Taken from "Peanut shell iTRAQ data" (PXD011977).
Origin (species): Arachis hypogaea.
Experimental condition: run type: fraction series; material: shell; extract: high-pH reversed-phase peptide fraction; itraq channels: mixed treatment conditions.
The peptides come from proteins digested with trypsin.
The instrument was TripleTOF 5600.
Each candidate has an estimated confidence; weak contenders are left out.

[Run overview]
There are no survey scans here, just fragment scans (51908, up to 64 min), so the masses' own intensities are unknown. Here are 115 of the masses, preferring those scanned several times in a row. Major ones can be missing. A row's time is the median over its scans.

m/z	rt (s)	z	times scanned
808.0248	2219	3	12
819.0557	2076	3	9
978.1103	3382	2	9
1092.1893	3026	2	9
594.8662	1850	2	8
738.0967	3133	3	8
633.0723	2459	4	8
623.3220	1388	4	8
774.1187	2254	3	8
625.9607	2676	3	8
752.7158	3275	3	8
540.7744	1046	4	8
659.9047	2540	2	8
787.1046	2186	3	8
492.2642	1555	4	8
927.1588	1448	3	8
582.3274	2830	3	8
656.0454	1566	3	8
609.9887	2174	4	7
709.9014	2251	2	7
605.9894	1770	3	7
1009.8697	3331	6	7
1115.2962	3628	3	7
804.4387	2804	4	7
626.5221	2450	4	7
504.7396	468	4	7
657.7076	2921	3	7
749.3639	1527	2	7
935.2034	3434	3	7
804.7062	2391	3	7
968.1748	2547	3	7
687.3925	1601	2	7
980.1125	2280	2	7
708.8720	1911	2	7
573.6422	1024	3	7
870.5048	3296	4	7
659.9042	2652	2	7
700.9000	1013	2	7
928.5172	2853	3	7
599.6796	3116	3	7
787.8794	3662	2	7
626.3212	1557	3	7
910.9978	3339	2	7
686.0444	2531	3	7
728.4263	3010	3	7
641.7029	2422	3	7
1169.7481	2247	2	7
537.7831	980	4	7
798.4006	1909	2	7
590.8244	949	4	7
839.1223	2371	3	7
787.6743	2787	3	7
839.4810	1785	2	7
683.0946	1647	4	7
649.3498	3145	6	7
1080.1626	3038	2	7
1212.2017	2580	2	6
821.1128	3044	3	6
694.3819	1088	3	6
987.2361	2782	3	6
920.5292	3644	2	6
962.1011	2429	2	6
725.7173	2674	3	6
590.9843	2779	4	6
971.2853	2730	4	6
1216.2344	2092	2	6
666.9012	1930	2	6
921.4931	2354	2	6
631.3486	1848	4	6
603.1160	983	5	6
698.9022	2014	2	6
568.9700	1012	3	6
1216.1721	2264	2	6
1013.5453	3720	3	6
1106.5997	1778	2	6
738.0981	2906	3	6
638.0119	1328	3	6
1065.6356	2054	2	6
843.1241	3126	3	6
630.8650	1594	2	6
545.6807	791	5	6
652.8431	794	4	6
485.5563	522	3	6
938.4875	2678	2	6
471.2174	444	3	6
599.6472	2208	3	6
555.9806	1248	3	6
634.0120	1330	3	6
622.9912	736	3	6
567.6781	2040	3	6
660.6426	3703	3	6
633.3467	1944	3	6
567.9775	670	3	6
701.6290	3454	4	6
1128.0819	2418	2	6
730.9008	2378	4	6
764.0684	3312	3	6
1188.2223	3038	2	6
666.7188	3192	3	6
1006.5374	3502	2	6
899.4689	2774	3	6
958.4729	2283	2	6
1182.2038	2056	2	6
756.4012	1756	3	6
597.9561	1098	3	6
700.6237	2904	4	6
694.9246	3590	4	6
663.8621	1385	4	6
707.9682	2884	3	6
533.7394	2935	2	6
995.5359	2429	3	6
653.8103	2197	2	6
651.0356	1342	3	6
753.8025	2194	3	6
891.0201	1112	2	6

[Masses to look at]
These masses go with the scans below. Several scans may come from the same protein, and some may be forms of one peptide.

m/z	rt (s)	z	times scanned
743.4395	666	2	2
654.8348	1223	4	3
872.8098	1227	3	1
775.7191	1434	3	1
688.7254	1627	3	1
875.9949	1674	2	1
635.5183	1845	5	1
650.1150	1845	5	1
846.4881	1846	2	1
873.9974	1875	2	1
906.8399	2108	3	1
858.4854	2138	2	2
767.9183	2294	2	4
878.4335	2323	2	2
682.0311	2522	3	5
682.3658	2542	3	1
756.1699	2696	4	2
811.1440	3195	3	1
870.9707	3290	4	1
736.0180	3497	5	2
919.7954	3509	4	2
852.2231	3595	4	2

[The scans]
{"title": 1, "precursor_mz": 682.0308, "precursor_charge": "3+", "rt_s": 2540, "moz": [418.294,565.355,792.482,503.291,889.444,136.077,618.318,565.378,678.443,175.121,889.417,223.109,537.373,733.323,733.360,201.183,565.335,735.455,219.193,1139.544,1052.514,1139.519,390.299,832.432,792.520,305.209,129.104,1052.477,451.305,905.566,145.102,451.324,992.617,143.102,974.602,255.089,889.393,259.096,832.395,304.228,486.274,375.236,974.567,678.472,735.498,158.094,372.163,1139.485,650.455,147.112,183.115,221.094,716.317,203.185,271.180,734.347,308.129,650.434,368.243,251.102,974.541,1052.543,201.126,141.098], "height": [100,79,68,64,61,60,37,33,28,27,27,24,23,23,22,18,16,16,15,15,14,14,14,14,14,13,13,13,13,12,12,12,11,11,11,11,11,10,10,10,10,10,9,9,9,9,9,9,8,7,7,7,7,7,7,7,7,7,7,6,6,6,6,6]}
Candidate: (+304.21)-LFIGGLSYGVDDQSLR
Chance of being right: 99%
Protein: RRM domain-containing protein (Ahy_A04g021461, A0A445DKG9)
Peaks accounted for: 175.12 (y1); 375.24 (y3); 503.29 (y4); 618.32 (y5); 733.36 (y6); 832.43 (y7); 889.44 (y8); 1052.51 (y9); 1139.54 (y10); 418.29 (b1); 565.36 (b2); 678.44 (b3); 792.48 (b5); 905.57 (b6); 992.62 (b7); 158.09 (y1-NH3); 271.18 (y2-NH3); 486.27 (y4-NH3); 716.32 (y6-NH3); 974.60 (b7-H2O); 390.30 (a1); 537.37 (a2); 650.46 (a3); 221.09 (internal YG); 223.11 (internal SY-CO); 251.10 (internal SY); 136.08 (immonium Y)

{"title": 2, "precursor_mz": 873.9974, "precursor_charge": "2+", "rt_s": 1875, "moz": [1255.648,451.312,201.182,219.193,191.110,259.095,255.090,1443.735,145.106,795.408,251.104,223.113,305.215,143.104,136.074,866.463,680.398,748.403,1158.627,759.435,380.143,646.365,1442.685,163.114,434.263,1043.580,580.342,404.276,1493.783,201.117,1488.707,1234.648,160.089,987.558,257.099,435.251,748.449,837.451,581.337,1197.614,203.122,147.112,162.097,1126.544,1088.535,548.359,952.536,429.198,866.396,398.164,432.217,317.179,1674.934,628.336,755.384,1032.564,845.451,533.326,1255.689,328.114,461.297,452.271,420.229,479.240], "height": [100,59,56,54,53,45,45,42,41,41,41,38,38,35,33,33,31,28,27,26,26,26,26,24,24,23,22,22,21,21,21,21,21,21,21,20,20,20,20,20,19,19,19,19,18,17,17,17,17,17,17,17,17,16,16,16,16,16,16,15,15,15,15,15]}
Candidate: (+304.21)-EFVDAMEAVK(+304.21)
Chance of being right: 90%
Protein: Peptidase M16C associated domain-containing protein (Ahy_A09g044769, A0A445BKQ6)
Peaks accounted for: 451.31 (y1); 952.54 (y6); 434.26 (b1); 680.40 (b3); 795.41 (b4); 866.46 (b5); 1126.54 (b7); 305.22 (intact tag)

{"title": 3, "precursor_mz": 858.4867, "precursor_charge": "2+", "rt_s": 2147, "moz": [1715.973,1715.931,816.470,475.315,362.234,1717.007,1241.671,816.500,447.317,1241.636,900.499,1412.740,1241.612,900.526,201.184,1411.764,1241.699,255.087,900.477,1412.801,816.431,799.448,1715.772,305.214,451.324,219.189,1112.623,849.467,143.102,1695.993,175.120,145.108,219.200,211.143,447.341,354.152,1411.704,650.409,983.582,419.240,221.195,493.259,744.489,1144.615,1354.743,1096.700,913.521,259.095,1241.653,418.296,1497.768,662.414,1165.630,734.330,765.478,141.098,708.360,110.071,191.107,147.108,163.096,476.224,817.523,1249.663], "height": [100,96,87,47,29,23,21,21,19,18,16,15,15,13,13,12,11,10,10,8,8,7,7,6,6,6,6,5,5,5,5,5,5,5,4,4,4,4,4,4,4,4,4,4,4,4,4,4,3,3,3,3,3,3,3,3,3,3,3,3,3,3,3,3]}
Candidate: (+304.21)-GLPVNDPLLNFGR
Chance of being right: 99%
Protein: Uncharacterized protein (Ahy_B01g052732, A0A445AQ93)
Peaks accounted for: 175.12 (y1); 493.26 (y4); 816.47 (y7); 1144.62 (y10); 1241.67 (y11); 1354.74 (y12); 362.23 (b1); 475.32 (b2); 900.50 (b6); 476.22 (y4-NH3); 799.45 (y7-NH3); 447.32 (a2); 1715.97 (parent); 305.21 (intact tag)

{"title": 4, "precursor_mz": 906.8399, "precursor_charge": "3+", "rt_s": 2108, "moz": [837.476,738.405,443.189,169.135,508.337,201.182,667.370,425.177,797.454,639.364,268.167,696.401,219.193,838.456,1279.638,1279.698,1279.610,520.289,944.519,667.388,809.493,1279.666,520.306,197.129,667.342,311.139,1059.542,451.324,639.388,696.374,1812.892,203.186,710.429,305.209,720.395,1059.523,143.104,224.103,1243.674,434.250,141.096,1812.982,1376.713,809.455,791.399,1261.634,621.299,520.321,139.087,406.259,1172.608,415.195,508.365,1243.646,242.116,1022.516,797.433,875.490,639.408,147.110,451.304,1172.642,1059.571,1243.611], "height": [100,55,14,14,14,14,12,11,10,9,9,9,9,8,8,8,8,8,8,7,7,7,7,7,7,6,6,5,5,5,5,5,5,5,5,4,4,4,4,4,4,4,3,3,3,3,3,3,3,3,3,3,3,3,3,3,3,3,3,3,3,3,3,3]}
Candidate: (+304.21)-TNFAVPSGSNPVAIDFTGMGK(+304.21)
Chance of being right: 99%
Protein: Beta-galactosidase (Ahy_A08g039298, A0A445BVV8)
Peaks accounted for: 451.32 (y1); 508.34 (y2); 639.39 (y3); 696.40 (y4); 797.45 (y5); 944.52 (y6); 1059.54 (y7); 1172.64 (y8); 1243.67 (y9); 720.40 (y11 2+); 406.26 (b1); 520.31 (b2); 667.37 (b3); 738.41 (b4); 837.48 (b5); 1279.67 (b10); 1376.71 (b11); 1261.63 (b10-H2O); 169.14 (internal VP-CO); 197.13 (internal VP); 268.17 (internal AVP); 443.19 (internal PSGSN)

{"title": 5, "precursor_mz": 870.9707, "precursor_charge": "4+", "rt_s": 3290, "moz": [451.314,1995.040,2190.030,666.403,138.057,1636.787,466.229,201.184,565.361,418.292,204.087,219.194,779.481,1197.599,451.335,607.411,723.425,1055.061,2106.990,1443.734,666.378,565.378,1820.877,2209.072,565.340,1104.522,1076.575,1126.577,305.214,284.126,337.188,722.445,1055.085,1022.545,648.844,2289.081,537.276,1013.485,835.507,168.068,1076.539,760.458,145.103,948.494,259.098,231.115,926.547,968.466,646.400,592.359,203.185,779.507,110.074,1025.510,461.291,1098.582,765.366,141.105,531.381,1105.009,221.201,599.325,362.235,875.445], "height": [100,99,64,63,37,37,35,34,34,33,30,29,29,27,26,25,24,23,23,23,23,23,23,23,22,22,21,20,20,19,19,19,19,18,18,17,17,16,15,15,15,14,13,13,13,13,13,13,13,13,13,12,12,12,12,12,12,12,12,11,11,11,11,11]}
Candidate: (+304.21)-LIDNFDAQYHDIANDGTVFTFLTNK(+304.21)
Chance of being right: 99%
Protein: Prolyl endopeptidase (Ahy_A07g034786, A0A445CCQ1)
Peaks accounted for: 451.31 (y1); 565.36 (y2); 666.40 (y3); 779.48 (y4); 926.55 (y5); 418.29 (b1); 531.38 (b2); 646.40 (b3); 760.46 (b4); 1022.55 (b6); 1636.79 (b11); 875.45 (b12 2+); 1820.88 (b13); 1025.51 (b15 2+); 2106.99 (b16); 1104.52 (b17 2+); 1076.54 (b7-NH3); 2190.03 (b17-H2O); 2289.08 (b18-H2O); 110.07 (immonium H)

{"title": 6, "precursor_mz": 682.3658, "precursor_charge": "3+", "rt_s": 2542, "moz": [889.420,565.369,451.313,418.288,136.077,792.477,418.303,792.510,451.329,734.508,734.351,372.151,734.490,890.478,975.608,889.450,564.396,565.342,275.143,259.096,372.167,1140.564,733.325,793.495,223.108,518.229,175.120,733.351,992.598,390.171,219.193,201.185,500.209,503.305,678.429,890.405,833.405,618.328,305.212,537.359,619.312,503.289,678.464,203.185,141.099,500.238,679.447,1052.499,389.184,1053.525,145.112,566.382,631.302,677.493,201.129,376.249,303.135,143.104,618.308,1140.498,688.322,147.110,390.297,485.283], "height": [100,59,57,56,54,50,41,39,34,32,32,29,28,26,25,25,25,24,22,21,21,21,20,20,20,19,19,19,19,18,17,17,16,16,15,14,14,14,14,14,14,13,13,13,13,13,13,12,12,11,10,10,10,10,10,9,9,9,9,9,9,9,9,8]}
Candidate: (+304.21)-LFIGGLSYGVDDQSLR at M+1
Chance of being right: 90%
Protein: RRM domain-containing protein (Ahy_A04g021461, A0A445DKG9)
Peaks accounted for: 175.12 (y1); 503.29 (y4); 618.33 (y5); 733.35 (y6); 889.45 (y8); 1052.50 (y9); 418.30 (b1); 565.37 (b2); 678.46 (b3); 792.48 (b5); 992.60 (b7); 485.28 (y4-H2O); 618.31 (y11-NH3 2+); 390.30 (a1); 537.36 (a2); 136.08 (immonium Y); 305.21 (intact tag); 734.35 (y6 M+1)

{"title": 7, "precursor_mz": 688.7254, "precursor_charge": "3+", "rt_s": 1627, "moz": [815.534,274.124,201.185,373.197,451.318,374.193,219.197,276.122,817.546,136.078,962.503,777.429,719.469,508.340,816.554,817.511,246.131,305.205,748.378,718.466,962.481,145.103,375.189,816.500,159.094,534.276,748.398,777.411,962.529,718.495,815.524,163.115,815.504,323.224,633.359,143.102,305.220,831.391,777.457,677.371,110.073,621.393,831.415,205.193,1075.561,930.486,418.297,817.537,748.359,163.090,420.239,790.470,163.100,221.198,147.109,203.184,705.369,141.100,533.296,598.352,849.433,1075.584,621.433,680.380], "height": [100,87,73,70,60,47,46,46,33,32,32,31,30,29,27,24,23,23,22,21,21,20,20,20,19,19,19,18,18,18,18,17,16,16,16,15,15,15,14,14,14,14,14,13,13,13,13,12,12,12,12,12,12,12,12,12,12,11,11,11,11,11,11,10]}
Candidate: (+304.21)-DNVDTLIVIPNDK(+304.21)
Chance of being right: 99%
Protein: Uncharacterized protein (Ahy_A02g005616, A0A445E7R6)
Peaks accounted for: 451.32 (y1); 680.38 (y3); 777.43 (y4); 420.24 (b1); 534.28 (b2); 633.36 (b3); 748.38 (b4); 849.43 (b5); 962.50 (b6); 1075.58 (b7); 831.42 (b5-H2O)

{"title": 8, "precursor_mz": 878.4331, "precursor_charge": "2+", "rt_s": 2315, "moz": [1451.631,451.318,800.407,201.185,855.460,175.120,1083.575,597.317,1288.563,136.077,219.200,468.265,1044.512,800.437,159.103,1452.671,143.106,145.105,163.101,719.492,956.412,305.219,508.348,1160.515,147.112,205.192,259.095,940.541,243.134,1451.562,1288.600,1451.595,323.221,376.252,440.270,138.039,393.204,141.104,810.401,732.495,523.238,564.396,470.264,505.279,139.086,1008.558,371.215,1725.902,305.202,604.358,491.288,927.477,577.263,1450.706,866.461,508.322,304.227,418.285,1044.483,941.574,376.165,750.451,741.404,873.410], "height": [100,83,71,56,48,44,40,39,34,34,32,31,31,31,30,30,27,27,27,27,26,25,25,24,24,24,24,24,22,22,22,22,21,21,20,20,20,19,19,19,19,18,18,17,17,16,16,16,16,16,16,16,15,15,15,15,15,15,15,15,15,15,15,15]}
Candidate: (+304.21)-YEDEDFLFSMR
Chance of being right: 99%
Protein: Nucleoporin Nup133/Nup155-like N-terminal domain-containing protein (Ahy_A07g031076, A0A445C2T7)
Peaks accounted for: 175.12 (y1); 800.41 (y6); 1044.48 (y8); 1288.56 (y10); 597.32 (b2); 956.41 (b5); 376.17 (y3-NH3); 523.24 (y4-NH3); 136.08 (immonium Y)

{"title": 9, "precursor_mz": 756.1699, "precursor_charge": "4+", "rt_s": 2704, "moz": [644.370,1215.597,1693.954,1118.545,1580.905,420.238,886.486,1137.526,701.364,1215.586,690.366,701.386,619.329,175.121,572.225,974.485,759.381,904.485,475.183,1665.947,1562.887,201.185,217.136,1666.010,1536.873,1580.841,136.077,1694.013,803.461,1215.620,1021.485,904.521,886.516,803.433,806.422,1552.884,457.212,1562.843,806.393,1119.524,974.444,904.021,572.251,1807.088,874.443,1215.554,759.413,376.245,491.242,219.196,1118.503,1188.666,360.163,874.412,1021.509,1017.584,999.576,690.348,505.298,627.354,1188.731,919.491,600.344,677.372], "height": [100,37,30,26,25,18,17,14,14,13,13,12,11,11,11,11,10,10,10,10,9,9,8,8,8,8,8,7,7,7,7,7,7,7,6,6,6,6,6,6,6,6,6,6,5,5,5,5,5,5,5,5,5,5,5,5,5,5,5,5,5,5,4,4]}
Candidate: (+304.21)-DGTVELLRPPPTIIPPFDDPTTGLR
Chance of being right: 99%
Protein: Alpha/beta hydrolase fold-3 domain-containing protein (Ahy_B04g072611, A0A444ZNF3)
Peaks accounted for: 175.12 (y1); 644.37 (y6); 759.41 (y7); 874.41 (y8); 1021.49 (y9); 1118.55 (y10); 1215.60 (y11); 420.24 (b1); 677.37 (b4); 806.42 (b5); 919.49 (b6); 1188.67 (b8); 1580.91 (b12); 1693.95 (b13); 1807.09 (b14); 904.02 (b14 2+); 627.35 (y6-NH3); 1562.89 (b12-H2O); 1552.88 (a12); 475.18 (internal PFDD); 904.52 (b14 2+ M+1)

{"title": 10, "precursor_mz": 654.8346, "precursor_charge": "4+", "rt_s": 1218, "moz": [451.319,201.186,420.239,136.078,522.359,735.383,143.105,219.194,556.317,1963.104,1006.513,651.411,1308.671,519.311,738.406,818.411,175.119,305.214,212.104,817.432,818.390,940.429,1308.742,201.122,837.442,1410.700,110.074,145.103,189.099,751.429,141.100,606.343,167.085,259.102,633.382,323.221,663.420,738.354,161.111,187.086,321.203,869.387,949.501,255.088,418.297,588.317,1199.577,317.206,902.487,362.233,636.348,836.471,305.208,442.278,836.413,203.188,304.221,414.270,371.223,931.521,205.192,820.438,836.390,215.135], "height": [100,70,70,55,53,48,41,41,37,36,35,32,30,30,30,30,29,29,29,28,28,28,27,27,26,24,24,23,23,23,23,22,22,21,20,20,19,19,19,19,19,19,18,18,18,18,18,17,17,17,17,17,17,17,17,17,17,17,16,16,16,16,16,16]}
Candidate: (+304.21)-DVSETLGVTPNPSNYSEAK(+304.21)
Chance of being right: 99%
Protein: Uncharacterized protein (Ahy_A02g005616, A0A445E7R6)
Peaks accounted for: 451.32 (y1); 522.36 (y2); 651.41 (y3); 1410.70 (y10); 420.24 (b1); 519.31 (b2); 606.34 (b3); 735.38 (b4); 949.50 (b6); 633.38 (y3-H2O); 818.41 (b5-H2O); 931.52 (b6-H2O); 136.08 (immonium Y); 305.21 (intact tag)

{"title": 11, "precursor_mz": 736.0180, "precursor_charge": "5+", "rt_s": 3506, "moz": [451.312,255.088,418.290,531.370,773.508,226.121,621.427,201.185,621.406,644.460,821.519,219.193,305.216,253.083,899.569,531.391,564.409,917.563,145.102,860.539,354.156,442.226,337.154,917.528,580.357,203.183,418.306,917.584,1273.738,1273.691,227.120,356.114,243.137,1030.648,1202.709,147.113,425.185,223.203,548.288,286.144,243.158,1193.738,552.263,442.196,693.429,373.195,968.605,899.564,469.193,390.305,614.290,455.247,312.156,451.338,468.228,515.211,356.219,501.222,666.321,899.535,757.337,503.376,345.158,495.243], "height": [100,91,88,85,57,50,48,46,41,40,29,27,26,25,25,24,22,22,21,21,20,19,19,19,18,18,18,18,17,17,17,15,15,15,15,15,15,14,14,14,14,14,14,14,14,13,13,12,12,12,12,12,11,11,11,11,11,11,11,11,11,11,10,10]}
Candidate: (+304.21)-ILLESGLGDAIVGGGVEDELLQPQFSIGLK(+304.21)
Chance of being right: 90%
Protein: Peptidase M16C associated domain-containing protein (Ahy_A09g044769, A0A445BKQ6)
Peaks accounted for: 451.31 (y1); 564.41 (y2); 621.43 (y3); 968.61 (y6); 1193.74 (y8); 418.29 (b1); 531.39 (b2); 644.46 (b3); 773.51 (b4); 860.54 (b5); 917.56 (b6); 1030.65 (b7); 1202.71 (b9); 1273.74 (b10); 899.56 (b6-H2O); 390.31 (a1); 503.38 (a2); 356.22 (internal LLE); 305.22 (intact tag)

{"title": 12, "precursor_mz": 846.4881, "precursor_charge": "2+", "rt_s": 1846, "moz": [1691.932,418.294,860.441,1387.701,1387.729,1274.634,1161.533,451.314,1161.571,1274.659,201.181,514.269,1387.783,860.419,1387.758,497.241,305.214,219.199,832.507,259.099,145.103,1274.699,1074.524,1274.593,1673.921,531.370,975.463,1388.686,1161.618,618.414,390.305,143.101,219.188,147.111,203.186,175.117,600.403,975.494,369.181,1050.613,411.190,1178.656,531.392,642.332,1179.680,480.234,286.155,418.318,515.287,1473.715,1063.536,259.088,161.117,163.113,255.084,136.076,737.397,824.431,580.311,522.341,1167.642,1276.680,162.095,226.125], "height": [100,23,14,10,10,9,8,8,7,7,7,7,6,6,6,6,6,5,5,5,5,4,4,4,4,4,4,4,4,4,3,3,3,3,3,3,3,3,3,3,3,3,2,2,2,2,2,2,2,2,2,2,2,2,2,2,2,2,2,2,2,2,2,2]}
Candidate: (+304.21)-LLSVDAFQPNQR
Chance of being right: 99%
Protein: Large ribosomal subunit protein uL3c (Ahy_A03g014243, A0A445DX93)
Peaks accounted for: 175.12 (y1); 514.27 (y4); 642.33 (y5); 860.44 (y7); 975.46 (y8); 1074.52 (y9); 1161.57 (y10); 1274.66 (y11); 418.29 (b1); 618.41 (b3); 832.51 (b5); 1050.61 (b7); 1178.66 (b8); 286.16 (y2-NH3); 497.24 (y4-NH3); 600.40 (b3-H2O); 390.31 (a1); 1691.93 (parent); 305.21 (intact tag)

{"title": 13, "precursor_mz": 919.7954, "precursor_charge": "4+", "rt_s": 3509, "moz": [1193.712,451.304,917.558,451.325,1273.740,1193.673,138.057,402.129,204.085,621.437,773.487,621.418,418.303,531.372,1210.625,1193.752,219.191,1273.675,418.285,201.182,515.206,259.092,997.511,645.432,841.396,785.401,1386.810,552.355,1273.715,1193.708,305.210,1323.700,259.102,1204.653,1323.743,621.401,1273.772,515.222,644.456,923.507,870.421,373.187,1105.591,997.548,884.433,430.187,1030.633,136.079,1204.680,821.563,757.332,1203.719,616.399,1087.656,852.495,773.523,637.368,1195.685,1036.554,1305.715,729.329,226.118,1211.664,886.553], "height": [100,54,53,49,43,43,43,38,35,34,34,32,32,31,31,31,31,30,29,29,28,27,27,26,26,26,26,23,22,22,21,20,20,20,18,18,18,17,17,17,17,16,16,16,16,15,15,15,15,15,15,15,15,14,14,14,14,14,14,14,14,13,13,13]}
The same neutral mass as scan 11, in a different charge state and at about the same time. The peaks in common include scan 11's b3, b6, b7, b10, y3 and y8.
Candidate: (+304.21)-ILLESGLGDAIVGGGVEDELLQPQFSIGLK(+304.21)
Chance of being right: 90%
Protein: Peptidase M16C associated domain-containing protein (Ahy_A09g044769, A0A445BKQ6)
Peaks accounted for: 451.33 (y1); 621.42 (y3); 1193.71 (y8); 1323.70 (y23 2+); 418.30 (b1); 531.37 (b2); 644.46 (b3); 773.49 (b4); 917.56 (b6); 1030.63 (b7); 1087.66 (b8); 1273.74 (b10); 1386.81 (b11); 1193.67 (y20-NH3 2+); 373.19 (internal PQF); 305.21 (intact tag)

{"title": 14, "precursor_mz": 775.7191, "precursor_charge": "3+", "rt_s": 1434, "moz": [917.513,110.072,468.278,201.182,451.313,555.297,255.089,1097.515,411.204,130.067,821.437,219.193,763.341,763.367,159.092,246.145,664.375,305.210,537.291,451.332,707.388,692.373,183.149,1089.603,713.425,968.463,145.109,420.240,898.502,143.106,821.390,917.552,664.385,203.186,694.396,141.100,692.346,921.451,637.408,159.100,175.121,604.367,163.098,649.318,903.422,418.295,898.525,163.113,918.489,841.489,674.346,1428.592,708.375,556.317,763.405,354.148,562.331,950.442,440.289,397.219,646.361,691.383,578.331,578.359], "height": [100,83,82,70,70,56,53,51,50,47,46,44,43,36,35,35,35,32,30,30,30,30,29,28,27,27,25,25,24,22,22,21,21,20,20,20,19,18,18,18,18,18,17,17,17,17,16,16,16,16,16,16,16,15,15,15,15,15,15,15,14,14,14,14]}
Candidate: (+304.21)-YSHEFEESNGFGWK(+304.21)
Chance of being right: 99%
Protein: Glutathione reductase (Ahy_A06g026393, A0A445CKD7)
Peaks accounted for: 451.31 (y1); 637.41 (y2); 841.49 (y4); 898.50 (y5); 468.28 (b1); 555.30 (b2); 692.37 (b3); 821.39 (b4); 411.20 (b4 2+); 968.46 (b5); 1097.52 (b6); 537.29 (b2-H2O); 674.35 (b3-H2O); 440.29 (a1); 664.38 (a3); 110.07 (immonium H); 159.09 (immonium W); 305.21 (intact tag)

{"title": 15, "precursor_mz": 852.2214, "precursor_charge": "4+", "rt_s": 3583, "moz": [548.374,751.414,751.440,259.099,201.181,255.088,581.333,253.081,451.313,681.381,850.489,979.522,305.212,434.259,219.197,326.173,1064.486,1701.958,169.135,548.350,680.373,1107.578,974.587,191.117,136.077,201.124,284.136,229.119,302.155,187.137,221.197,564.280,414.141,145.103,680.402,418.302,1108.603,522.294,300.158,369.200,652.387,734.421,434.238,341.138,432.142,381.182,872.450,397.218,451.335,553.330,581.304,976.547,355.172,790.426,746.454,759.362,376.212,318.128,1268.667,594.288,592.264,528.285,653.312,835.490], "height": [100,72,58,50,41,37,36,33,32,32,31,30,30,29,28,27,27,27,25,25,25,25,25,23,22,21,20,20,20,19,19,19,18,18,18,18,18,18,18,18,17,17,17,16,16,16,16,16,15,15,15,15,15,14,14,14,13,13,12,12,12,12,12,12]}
Candidate: (+304.21)-EFVAVEQPVEAFTNILFSSGTTGEPK(+304.21)
Chance of being right: 90%
Protein: AMP-dependent synthetase/ligase domain-containing protein (Ahy_A10g047958, A0A445B3V9)
Peaks accounted for: 451.31 (y1); 548.37 (y2); 734.42 (y4); 835.49 (y5); 434.26 (b1); 581.33 (b2); 680.40 (b3); 751.44 (b4); 850.49 (b5); 979.52 (b6); 1107.58 (b7); 976.55 (y7-NH3); 553.33 (a2); 652.39 (a3); 300.16 (internal AVE); 326.17 (internal PVE); 305.21 (intact tag)

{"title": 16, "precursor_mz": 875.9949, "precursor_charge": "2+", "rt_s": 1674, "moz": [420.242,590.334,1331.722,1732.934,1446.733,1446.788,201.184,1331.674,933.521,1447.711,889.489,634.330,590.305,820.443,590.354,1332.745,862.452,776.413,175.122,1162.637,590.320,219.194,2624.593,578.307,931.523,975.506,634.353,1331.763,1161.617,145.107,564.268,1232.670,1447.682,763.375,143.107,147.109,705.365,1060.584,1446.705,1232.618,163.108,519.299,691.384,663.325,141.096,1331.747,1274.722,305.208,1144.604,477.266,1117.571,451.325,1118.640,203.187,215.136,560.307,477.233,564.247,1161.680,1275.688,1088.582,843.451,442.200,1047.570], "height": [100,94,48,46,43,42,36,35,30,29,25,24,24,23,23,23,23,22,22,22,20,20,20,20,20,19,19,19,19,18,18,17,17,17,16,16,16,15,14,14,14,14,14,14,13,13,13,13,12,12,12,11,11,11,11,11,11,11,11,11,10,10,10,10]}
Candidate: (+304.21)-DGTIEIIDIGSGTR
Chance of being right: 99%
Protein: Small-subunit processome Utp12 domain-containing protein (Ahy_A06g028385, A0A445CR25)
Peaks accounted for: 477.23 (y5); 590.32 (y6); 705.37 (y7); 931.52 (y9); 1060.58 (y10); 1331.72 (y13); 420.24 (b1); 477.27 (b2); 578.31 (b3); 691.38 (b4); 820.44 (b5); 933.52 (b6); 1161.62 (b8); 1274.72 (b9); 1331.75 (b10); 560.31 (b3-H2O)

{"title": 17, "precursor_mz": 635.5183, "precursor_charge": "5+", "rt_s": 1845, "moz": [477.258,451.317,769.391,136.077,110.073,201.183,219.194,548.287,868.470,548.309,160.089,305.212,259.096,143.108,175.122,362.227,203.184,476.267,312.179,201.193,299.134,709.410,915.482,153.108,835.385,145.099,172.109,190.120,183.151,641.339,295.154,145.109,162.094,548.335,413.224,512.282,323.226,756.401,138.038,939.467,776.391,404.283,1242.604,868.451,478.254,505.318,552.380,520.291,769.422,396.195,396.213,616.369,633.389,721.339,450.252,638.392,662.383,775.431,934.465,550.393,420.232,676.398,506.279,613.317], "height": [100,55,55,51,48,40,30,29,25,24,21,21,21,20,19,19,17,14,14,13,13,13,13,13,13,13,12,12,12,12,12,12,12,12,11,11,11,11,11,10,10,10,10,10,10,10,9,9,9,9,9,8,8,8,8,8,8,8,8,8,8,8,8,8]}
Candidate: (+304.21)-GDALNASYYHVVNPLTNTAVGAEVTHR
Chance of being right: 90%
Protein: Mitochondrial outer membrane protein porin (Ahy_B04g073346, A0A444ZQB7)
Peaks accounted for: 312.18 (y2); 413.22 (y3); 641.34 (y5); 769.39 (y7); 868.47 (y8); 362.23 (b1); 477.26 (b2); 548.31 (b3); 775.43 (b5); 295.15 (y2-NH3); 396.20 (y3-NH3); 915.48 (b7-H2O); 1242.60 (b9-NH3); 110.07 (immonium H); 136.08 (immonium Y); 305.21 (intact tag)

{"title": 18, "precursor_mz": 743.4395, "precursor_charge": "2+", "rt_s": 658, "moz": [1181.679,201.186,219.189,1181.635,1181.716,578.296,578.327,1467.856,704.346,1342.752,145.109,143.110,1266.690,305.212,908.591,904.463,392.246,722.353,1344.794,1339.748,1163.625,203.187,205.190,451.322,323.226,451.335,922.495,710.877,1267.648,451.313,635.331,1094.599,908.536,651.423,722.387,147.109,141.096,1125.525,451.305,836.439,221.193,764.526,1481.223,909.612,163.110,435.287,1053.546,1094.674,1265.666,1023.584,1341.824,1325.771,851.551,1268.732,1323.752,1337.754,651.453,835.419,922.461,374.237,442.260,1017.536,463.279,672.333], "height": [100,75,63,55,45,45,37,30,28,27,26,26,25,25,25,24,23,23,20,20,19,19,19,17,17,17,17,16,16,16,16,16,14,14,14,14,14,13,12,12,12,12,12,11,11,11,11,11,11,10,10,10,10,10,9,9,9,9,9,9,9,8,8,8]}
Candidate: (+304.21)-SADGSLSLK(+304.21)
Chance of being right: 99%
Protein: Glutathione reductase (Ahy_A06g026393, A0A445CKD7)
Peaks accounted for: 451.32 (y1); 651.42 (y3); 764.53 (y4); 851.55 (y5); 1023.58 (y7); 392.25 (b1); 463.28 (b2); 635.33 (b4); 722.35 (b5); 922.50 (b7); 704.35 (b5-H2O); 904.46 (b7-H2O); 1017.54 (b8-H2O); 435.29 (a2); 305.21 (intact tag)

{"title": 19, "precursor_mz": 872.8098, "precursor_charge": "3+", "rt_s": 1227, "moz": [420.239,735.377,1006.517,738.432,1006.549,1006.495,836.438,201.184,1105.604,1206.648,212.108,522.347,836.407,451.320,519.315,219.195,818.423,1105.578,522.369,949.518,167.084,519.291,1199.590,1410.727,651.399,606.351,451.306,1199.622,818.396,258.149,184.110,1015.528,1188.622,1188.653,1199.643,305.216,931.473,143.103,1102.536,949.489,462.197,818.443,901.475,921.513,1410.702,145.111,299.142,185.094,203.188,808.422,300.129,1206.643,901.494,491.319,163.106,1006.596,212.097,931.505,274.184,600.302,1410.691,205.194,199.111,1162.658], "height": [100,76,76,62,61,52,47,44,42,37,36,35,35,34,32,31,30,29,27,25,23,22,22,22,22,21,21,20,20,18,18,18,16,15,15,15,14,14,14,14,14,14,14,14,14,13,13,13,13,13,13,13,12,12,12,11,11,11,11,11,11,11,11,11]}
Same neutral mass as scan 10, at another charge and at about the same time. The peaks in common include that scan's b2, b3, b4, b6, y1, y2, y3 and y10.
Candidate: (+304.21)-DVSETLGVTPNPSNYSEAK(+304.21)
Chance of being right: 99%
Protein: Uncharacterized protein (Ahy_A02g005616, A0A445E7R6)
Peaks accounted for: 451.32 (y1); 522.35 (y2); 651.40 (y3); 738.43 (y4); 901.49 (y5); 1015.53 (y6); 1199.62 (y8); 1410.73 (y10); 420.24 (b1); 519.32 (b2); 606.35 (b3); 735.38 (b4); 836.44 (b5); 949.52 (b6); 1006.55 (b7); 1105.60 (b8); 1206.65 (b9); 818.42 (b5-H2O); 931.51 (b6-H2O); 1188.65 (b9-H2O); 491.32 (a2); 167.08 (internal PS-H2O); 185.09 (internal PS); 462.20 (internal PSNY); 305.22 (intact tag)

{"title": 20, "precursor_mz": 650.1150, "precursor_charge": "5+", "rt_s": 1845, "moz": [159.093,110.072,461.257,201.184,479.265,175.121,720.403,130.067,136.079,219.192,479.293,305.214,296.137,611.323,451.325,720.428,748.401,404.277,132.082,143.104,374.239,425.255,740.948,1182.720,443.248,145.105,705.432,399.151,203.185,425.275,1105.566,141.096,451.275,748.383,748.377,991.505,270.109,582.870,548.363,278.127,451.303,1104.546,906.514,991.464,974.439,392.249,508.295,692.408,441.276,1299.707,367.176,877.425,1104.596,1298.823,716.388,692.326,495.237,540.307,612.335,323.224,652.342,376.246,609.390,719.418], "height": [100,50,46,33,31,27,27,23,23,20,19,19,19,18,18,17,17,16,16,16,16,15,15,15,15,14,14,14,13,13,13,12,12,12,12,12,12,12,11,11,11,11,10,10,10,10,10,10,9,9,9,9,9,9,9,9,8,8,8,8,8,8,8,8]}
Candidate: (+304.21)-SSLQWVASHAGATGPDSWLNEHADLHR
Chance of being right: 90%
Protein: Alpha/beta hydrolase fold-3 domain-containing protein (Ahy_B04g072611, A0A444ZNF3)
Peaks accounted for: 175.12 (y1); 425.26 (y3); 611.32 (y5); 748.38 (y6); 877.43 (y7); 991.46 (y8); 1104.55 (y9); 392.25 (b1); 720.43 (b4); 906.51 (b5); 974.44 (y8-NH3); 461.26 (b2-H2O); 451.28 (a2); 270.11 (internal GPD); 296.14 (internal ASH); 110.07 (immonium H); 159.09 (immonium W); 305.21 (intact tag)

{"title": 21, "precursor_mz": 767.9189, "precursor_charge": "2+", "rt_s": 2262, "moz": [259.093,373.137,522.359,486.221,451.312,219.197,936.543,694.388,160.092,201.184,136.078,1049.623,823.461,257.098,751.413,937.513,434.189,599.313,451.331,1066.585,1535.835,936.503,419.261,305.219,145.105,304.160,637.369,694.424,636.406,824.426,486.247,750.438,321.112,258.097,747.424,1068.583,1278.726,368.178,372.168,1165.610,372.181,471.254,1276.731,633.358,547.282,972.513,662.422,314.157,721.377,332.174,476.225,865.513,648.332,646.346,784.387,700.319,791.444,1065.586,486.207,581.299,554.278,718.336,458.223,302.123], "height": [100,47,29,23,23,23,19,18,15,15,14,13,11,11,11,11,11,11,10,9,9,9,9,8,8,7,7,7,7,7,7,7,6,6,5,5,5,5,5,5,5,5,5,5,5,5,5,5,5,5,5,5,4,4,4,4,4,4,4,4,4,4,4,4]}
Candidate: no confident match

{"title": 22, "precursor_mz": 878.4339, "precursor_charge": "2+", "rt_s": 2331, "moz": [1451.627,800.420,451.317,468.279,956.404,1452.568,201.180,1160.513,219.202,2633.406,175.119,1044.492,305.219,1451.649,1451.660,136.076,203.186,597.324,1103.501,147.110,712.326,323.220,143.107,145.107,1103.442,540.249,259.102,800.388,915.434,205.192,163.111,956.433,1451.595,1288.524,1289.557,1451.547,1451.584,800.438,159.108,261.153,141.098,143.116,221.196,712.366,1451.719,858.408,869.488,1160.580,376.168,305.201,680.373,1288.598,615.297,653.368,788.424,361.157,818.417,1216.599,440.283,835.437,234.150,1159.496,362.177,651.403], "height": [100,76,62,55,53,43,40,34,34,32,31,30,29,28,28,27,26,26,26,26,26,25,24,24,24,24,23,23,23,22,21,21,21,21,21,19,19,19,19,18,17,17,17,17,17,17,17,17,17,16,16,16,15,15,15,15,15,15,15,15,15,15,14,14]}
The same precursor as scan 8 and at about the same time. Shared peaks include that scan's b2, b5, y1, y6 and y8.
Candidate: (+304.21)-YEDEDFLFSMR
Chance of being right: 99%
Protein: Nucleoporin Nup133/Nup155-like N-terminal domain-containing protein (Ahy_A07g031076, A0A445C2T7)
Peaks accounted for: 175.12 (y1); 800.42 (y6); 915.43 (y7); 1044.49 (y8); 1159.50 (y9); 468.28 (b1); 597.32 (b2); 956.40 (b5); 1103.50 (b6); 1216.60 (b7); 376.17 (y3-NH3); 440.28 (a1); 136.08 (immonium Y)

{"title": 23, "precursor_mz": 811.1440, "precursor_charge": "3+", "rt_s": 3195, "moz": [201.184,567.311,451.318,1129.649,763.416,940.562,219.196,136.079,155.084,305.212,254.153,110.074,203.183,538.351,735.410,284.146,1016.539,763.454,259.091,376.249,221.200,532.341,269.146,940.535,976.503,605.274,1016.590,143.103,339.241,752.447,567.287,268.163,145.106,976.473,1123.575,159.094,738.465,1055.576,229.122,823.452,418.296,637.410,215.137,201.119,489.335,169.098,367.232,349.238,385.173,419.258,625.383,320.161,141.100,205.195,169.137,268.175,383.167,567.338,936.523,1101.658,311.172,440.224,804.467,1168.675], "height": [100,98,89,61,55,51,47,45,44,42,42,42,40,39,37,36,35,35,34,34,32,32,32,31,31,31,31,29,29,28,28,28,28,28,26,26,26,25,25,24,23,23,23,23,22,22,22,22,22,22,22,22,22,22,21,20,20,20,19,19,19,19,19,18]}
Candidate: (+304.21)-FDPVPVGIPGIVIADVSK(+304.21)
Chance of being right: 90%
Protein: Subtilisin-like protease (Ahy_A04g020354, A0A445DHJ8)
Peaks accounted for: 451.32 (y1); 538.35 (y2); 637.41 (y3); 752.45 (y4); 567.31 (b2); 763.42 (b4); 1016.59 (b7); 1129.65 (b8); 735.41 (y4-NH3); 1101.66 (a8); 367.23 (internal PVGI); 305.21 (intact tag)

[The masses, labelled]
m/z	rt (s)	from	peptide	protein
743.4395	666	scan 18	(+304.21)-SADGSLSLK(+304.21)	Glutathione reductase (A0A445CKD7)
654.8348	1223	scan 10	(+304.21)-DVSETLGVTPNPSNYSEAK(+304.21)	Uncharacterized protein (A0A445E7R6)
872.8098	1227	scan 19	(+304.21)-DVSETLGVTPNPSNYSEAK(+304.21)	Uncharacterized protein (A0A445E7R6)
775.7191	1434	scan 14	(+304.21)-YSHEFEESNGFGWK(+304.21)	Glutathione reductase (A0A445CKD7)
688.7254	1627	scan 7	(+304.21)-DNVDTLIVIPNDK(+304.21)	Uncharacterized protein (A0A445E7R6)
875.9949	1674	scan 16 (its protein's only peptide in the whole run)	(+304.21)-DGTIEIIDIGSGTR	Small-subunit processome Utp12 domain-containing protein (A0A445CR25) (rests on one peptide)
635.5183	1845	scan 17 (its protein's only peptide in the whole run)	(+304.21)-GDALNASYYHVVNPLTNTAVGAEVTHR	Mitochondrial outer membrane protein porin (A0A444ZQB7) (rests on one peptide)
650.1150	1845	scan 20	(+304.21)-SSLQWVASHAGATGPDSWLNEHADLHR	Alpha/beta hydrolase fold-3 domain-containing protein (A0A444ZNF3)
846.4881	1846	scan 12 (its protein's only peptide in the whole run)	(+304.21)-LLSVDAFQPNQR	Large ribosomal subunit protein uL3c (A0A445DX93) (rests on one peptide)
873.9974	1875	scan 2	(+304.21)-EFVDAMEAVK(+304.21)	Peptidase M16C associated domain-containing protein (A0A445BKQ6)
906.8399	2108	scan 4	(+304.21)-TNFAVPSGSNPVAIDFTGMGK(+304.21)	Beta-galactosidase (A0A445BVV8)
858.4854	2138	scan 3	(+304.21)-GLPVNDPLLNFGR	Uncharacterized protein (A0A445AQ93)
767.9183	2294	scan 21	not assigned	-
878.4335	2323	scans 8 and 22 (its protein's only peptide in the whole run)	(+304.21)-YEDEDFLFSMR	Nucleoporin Nup133/Nup155-like N-terminal domain-containing protein (A0A445C2T7) (rests on one peptide)
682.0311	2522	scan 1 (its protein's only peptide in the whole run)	(+304.21)-LFIGGLSYGVDDQSLR	RRM domain-containing protein (A0A445DKG9) (rests on one peptide)
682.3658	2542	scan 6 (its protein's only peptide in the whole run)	(+304.21)-LFIGGLSYGVDDQSLR at M+1	RRM domain-containing protein (A0A445DKG9) (rests on one peptide)
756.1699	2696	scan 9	(+304.21)-DGTVELLRPPPTIIPPFDDPTTGLR	Alpha/beta hydrolase fold-3 domain-containing protein (A0A444ZNF3)
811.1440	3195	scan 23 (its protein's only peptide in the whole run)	(+304.21)-FDPVPVGIPGIVIADVSK(+304.21)	Subtilisin-like protease (A0A445DHJ8) (rests on one peptide)
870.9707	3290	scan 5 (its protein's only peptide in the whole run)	(+304.21)-LIDNFDAQYHDIANDGTVFTFLTNK(+304.21)	Prolyl endopeptidase (A0A445CCQ1) (rests on one peptide)
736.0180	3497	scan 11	(+304.21)-ILLESGLGDAIVGGGVEDELLQPQFSIGLK(+304.21)	Peptidase M16C associated domain-containing protein (A0A445BKQ6)
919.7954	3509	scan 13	(+304.21)-ILLESGLGDAIVGGGVEDELLQPQFSIGLK(+304.21)	Peptidase M16C associated domain-containing protein (A0A445BKQ6)
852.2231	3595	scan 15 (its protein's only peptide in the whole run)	(+304.21)-EFVAVEQPVEAFTNILFSSGTTGEPK(+304.21)	AMP-dependent synthetase/ligase domain-containing protein (A0A445B3V9) (rests on one peptide)

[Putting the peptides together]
- Scans 2, 11 and 13: 2 peptides of Peptidase M16C associated domain-containing protein (Ahy_A09g044769, A0A445BKQ6). These scans cover residues 428-457 and 1046-1055 of its 1086 residues.
- Scans 7, 10 and 19: 2 peptides of Uncharacterized protein (Ahy_A02g005616, A0A445E7R6). These scans cover residues 110-128 and 273-285 of its 487 residues.
- Scans 9 and 20: 2 peptides of Alpha/beta hydrolase fold-3 domain-containing protein (Ahy_B04g072611, A0A444ZNF3). These scans cover residues 22-46 and 132-158 of its 304 residues.
- Scans 14 and 18: 2 peptides of Glutathione reductase (Ahy_A06g026393, A0A445CKD7). These scans cover residues 140-153 and 318-326 of its 554 residues.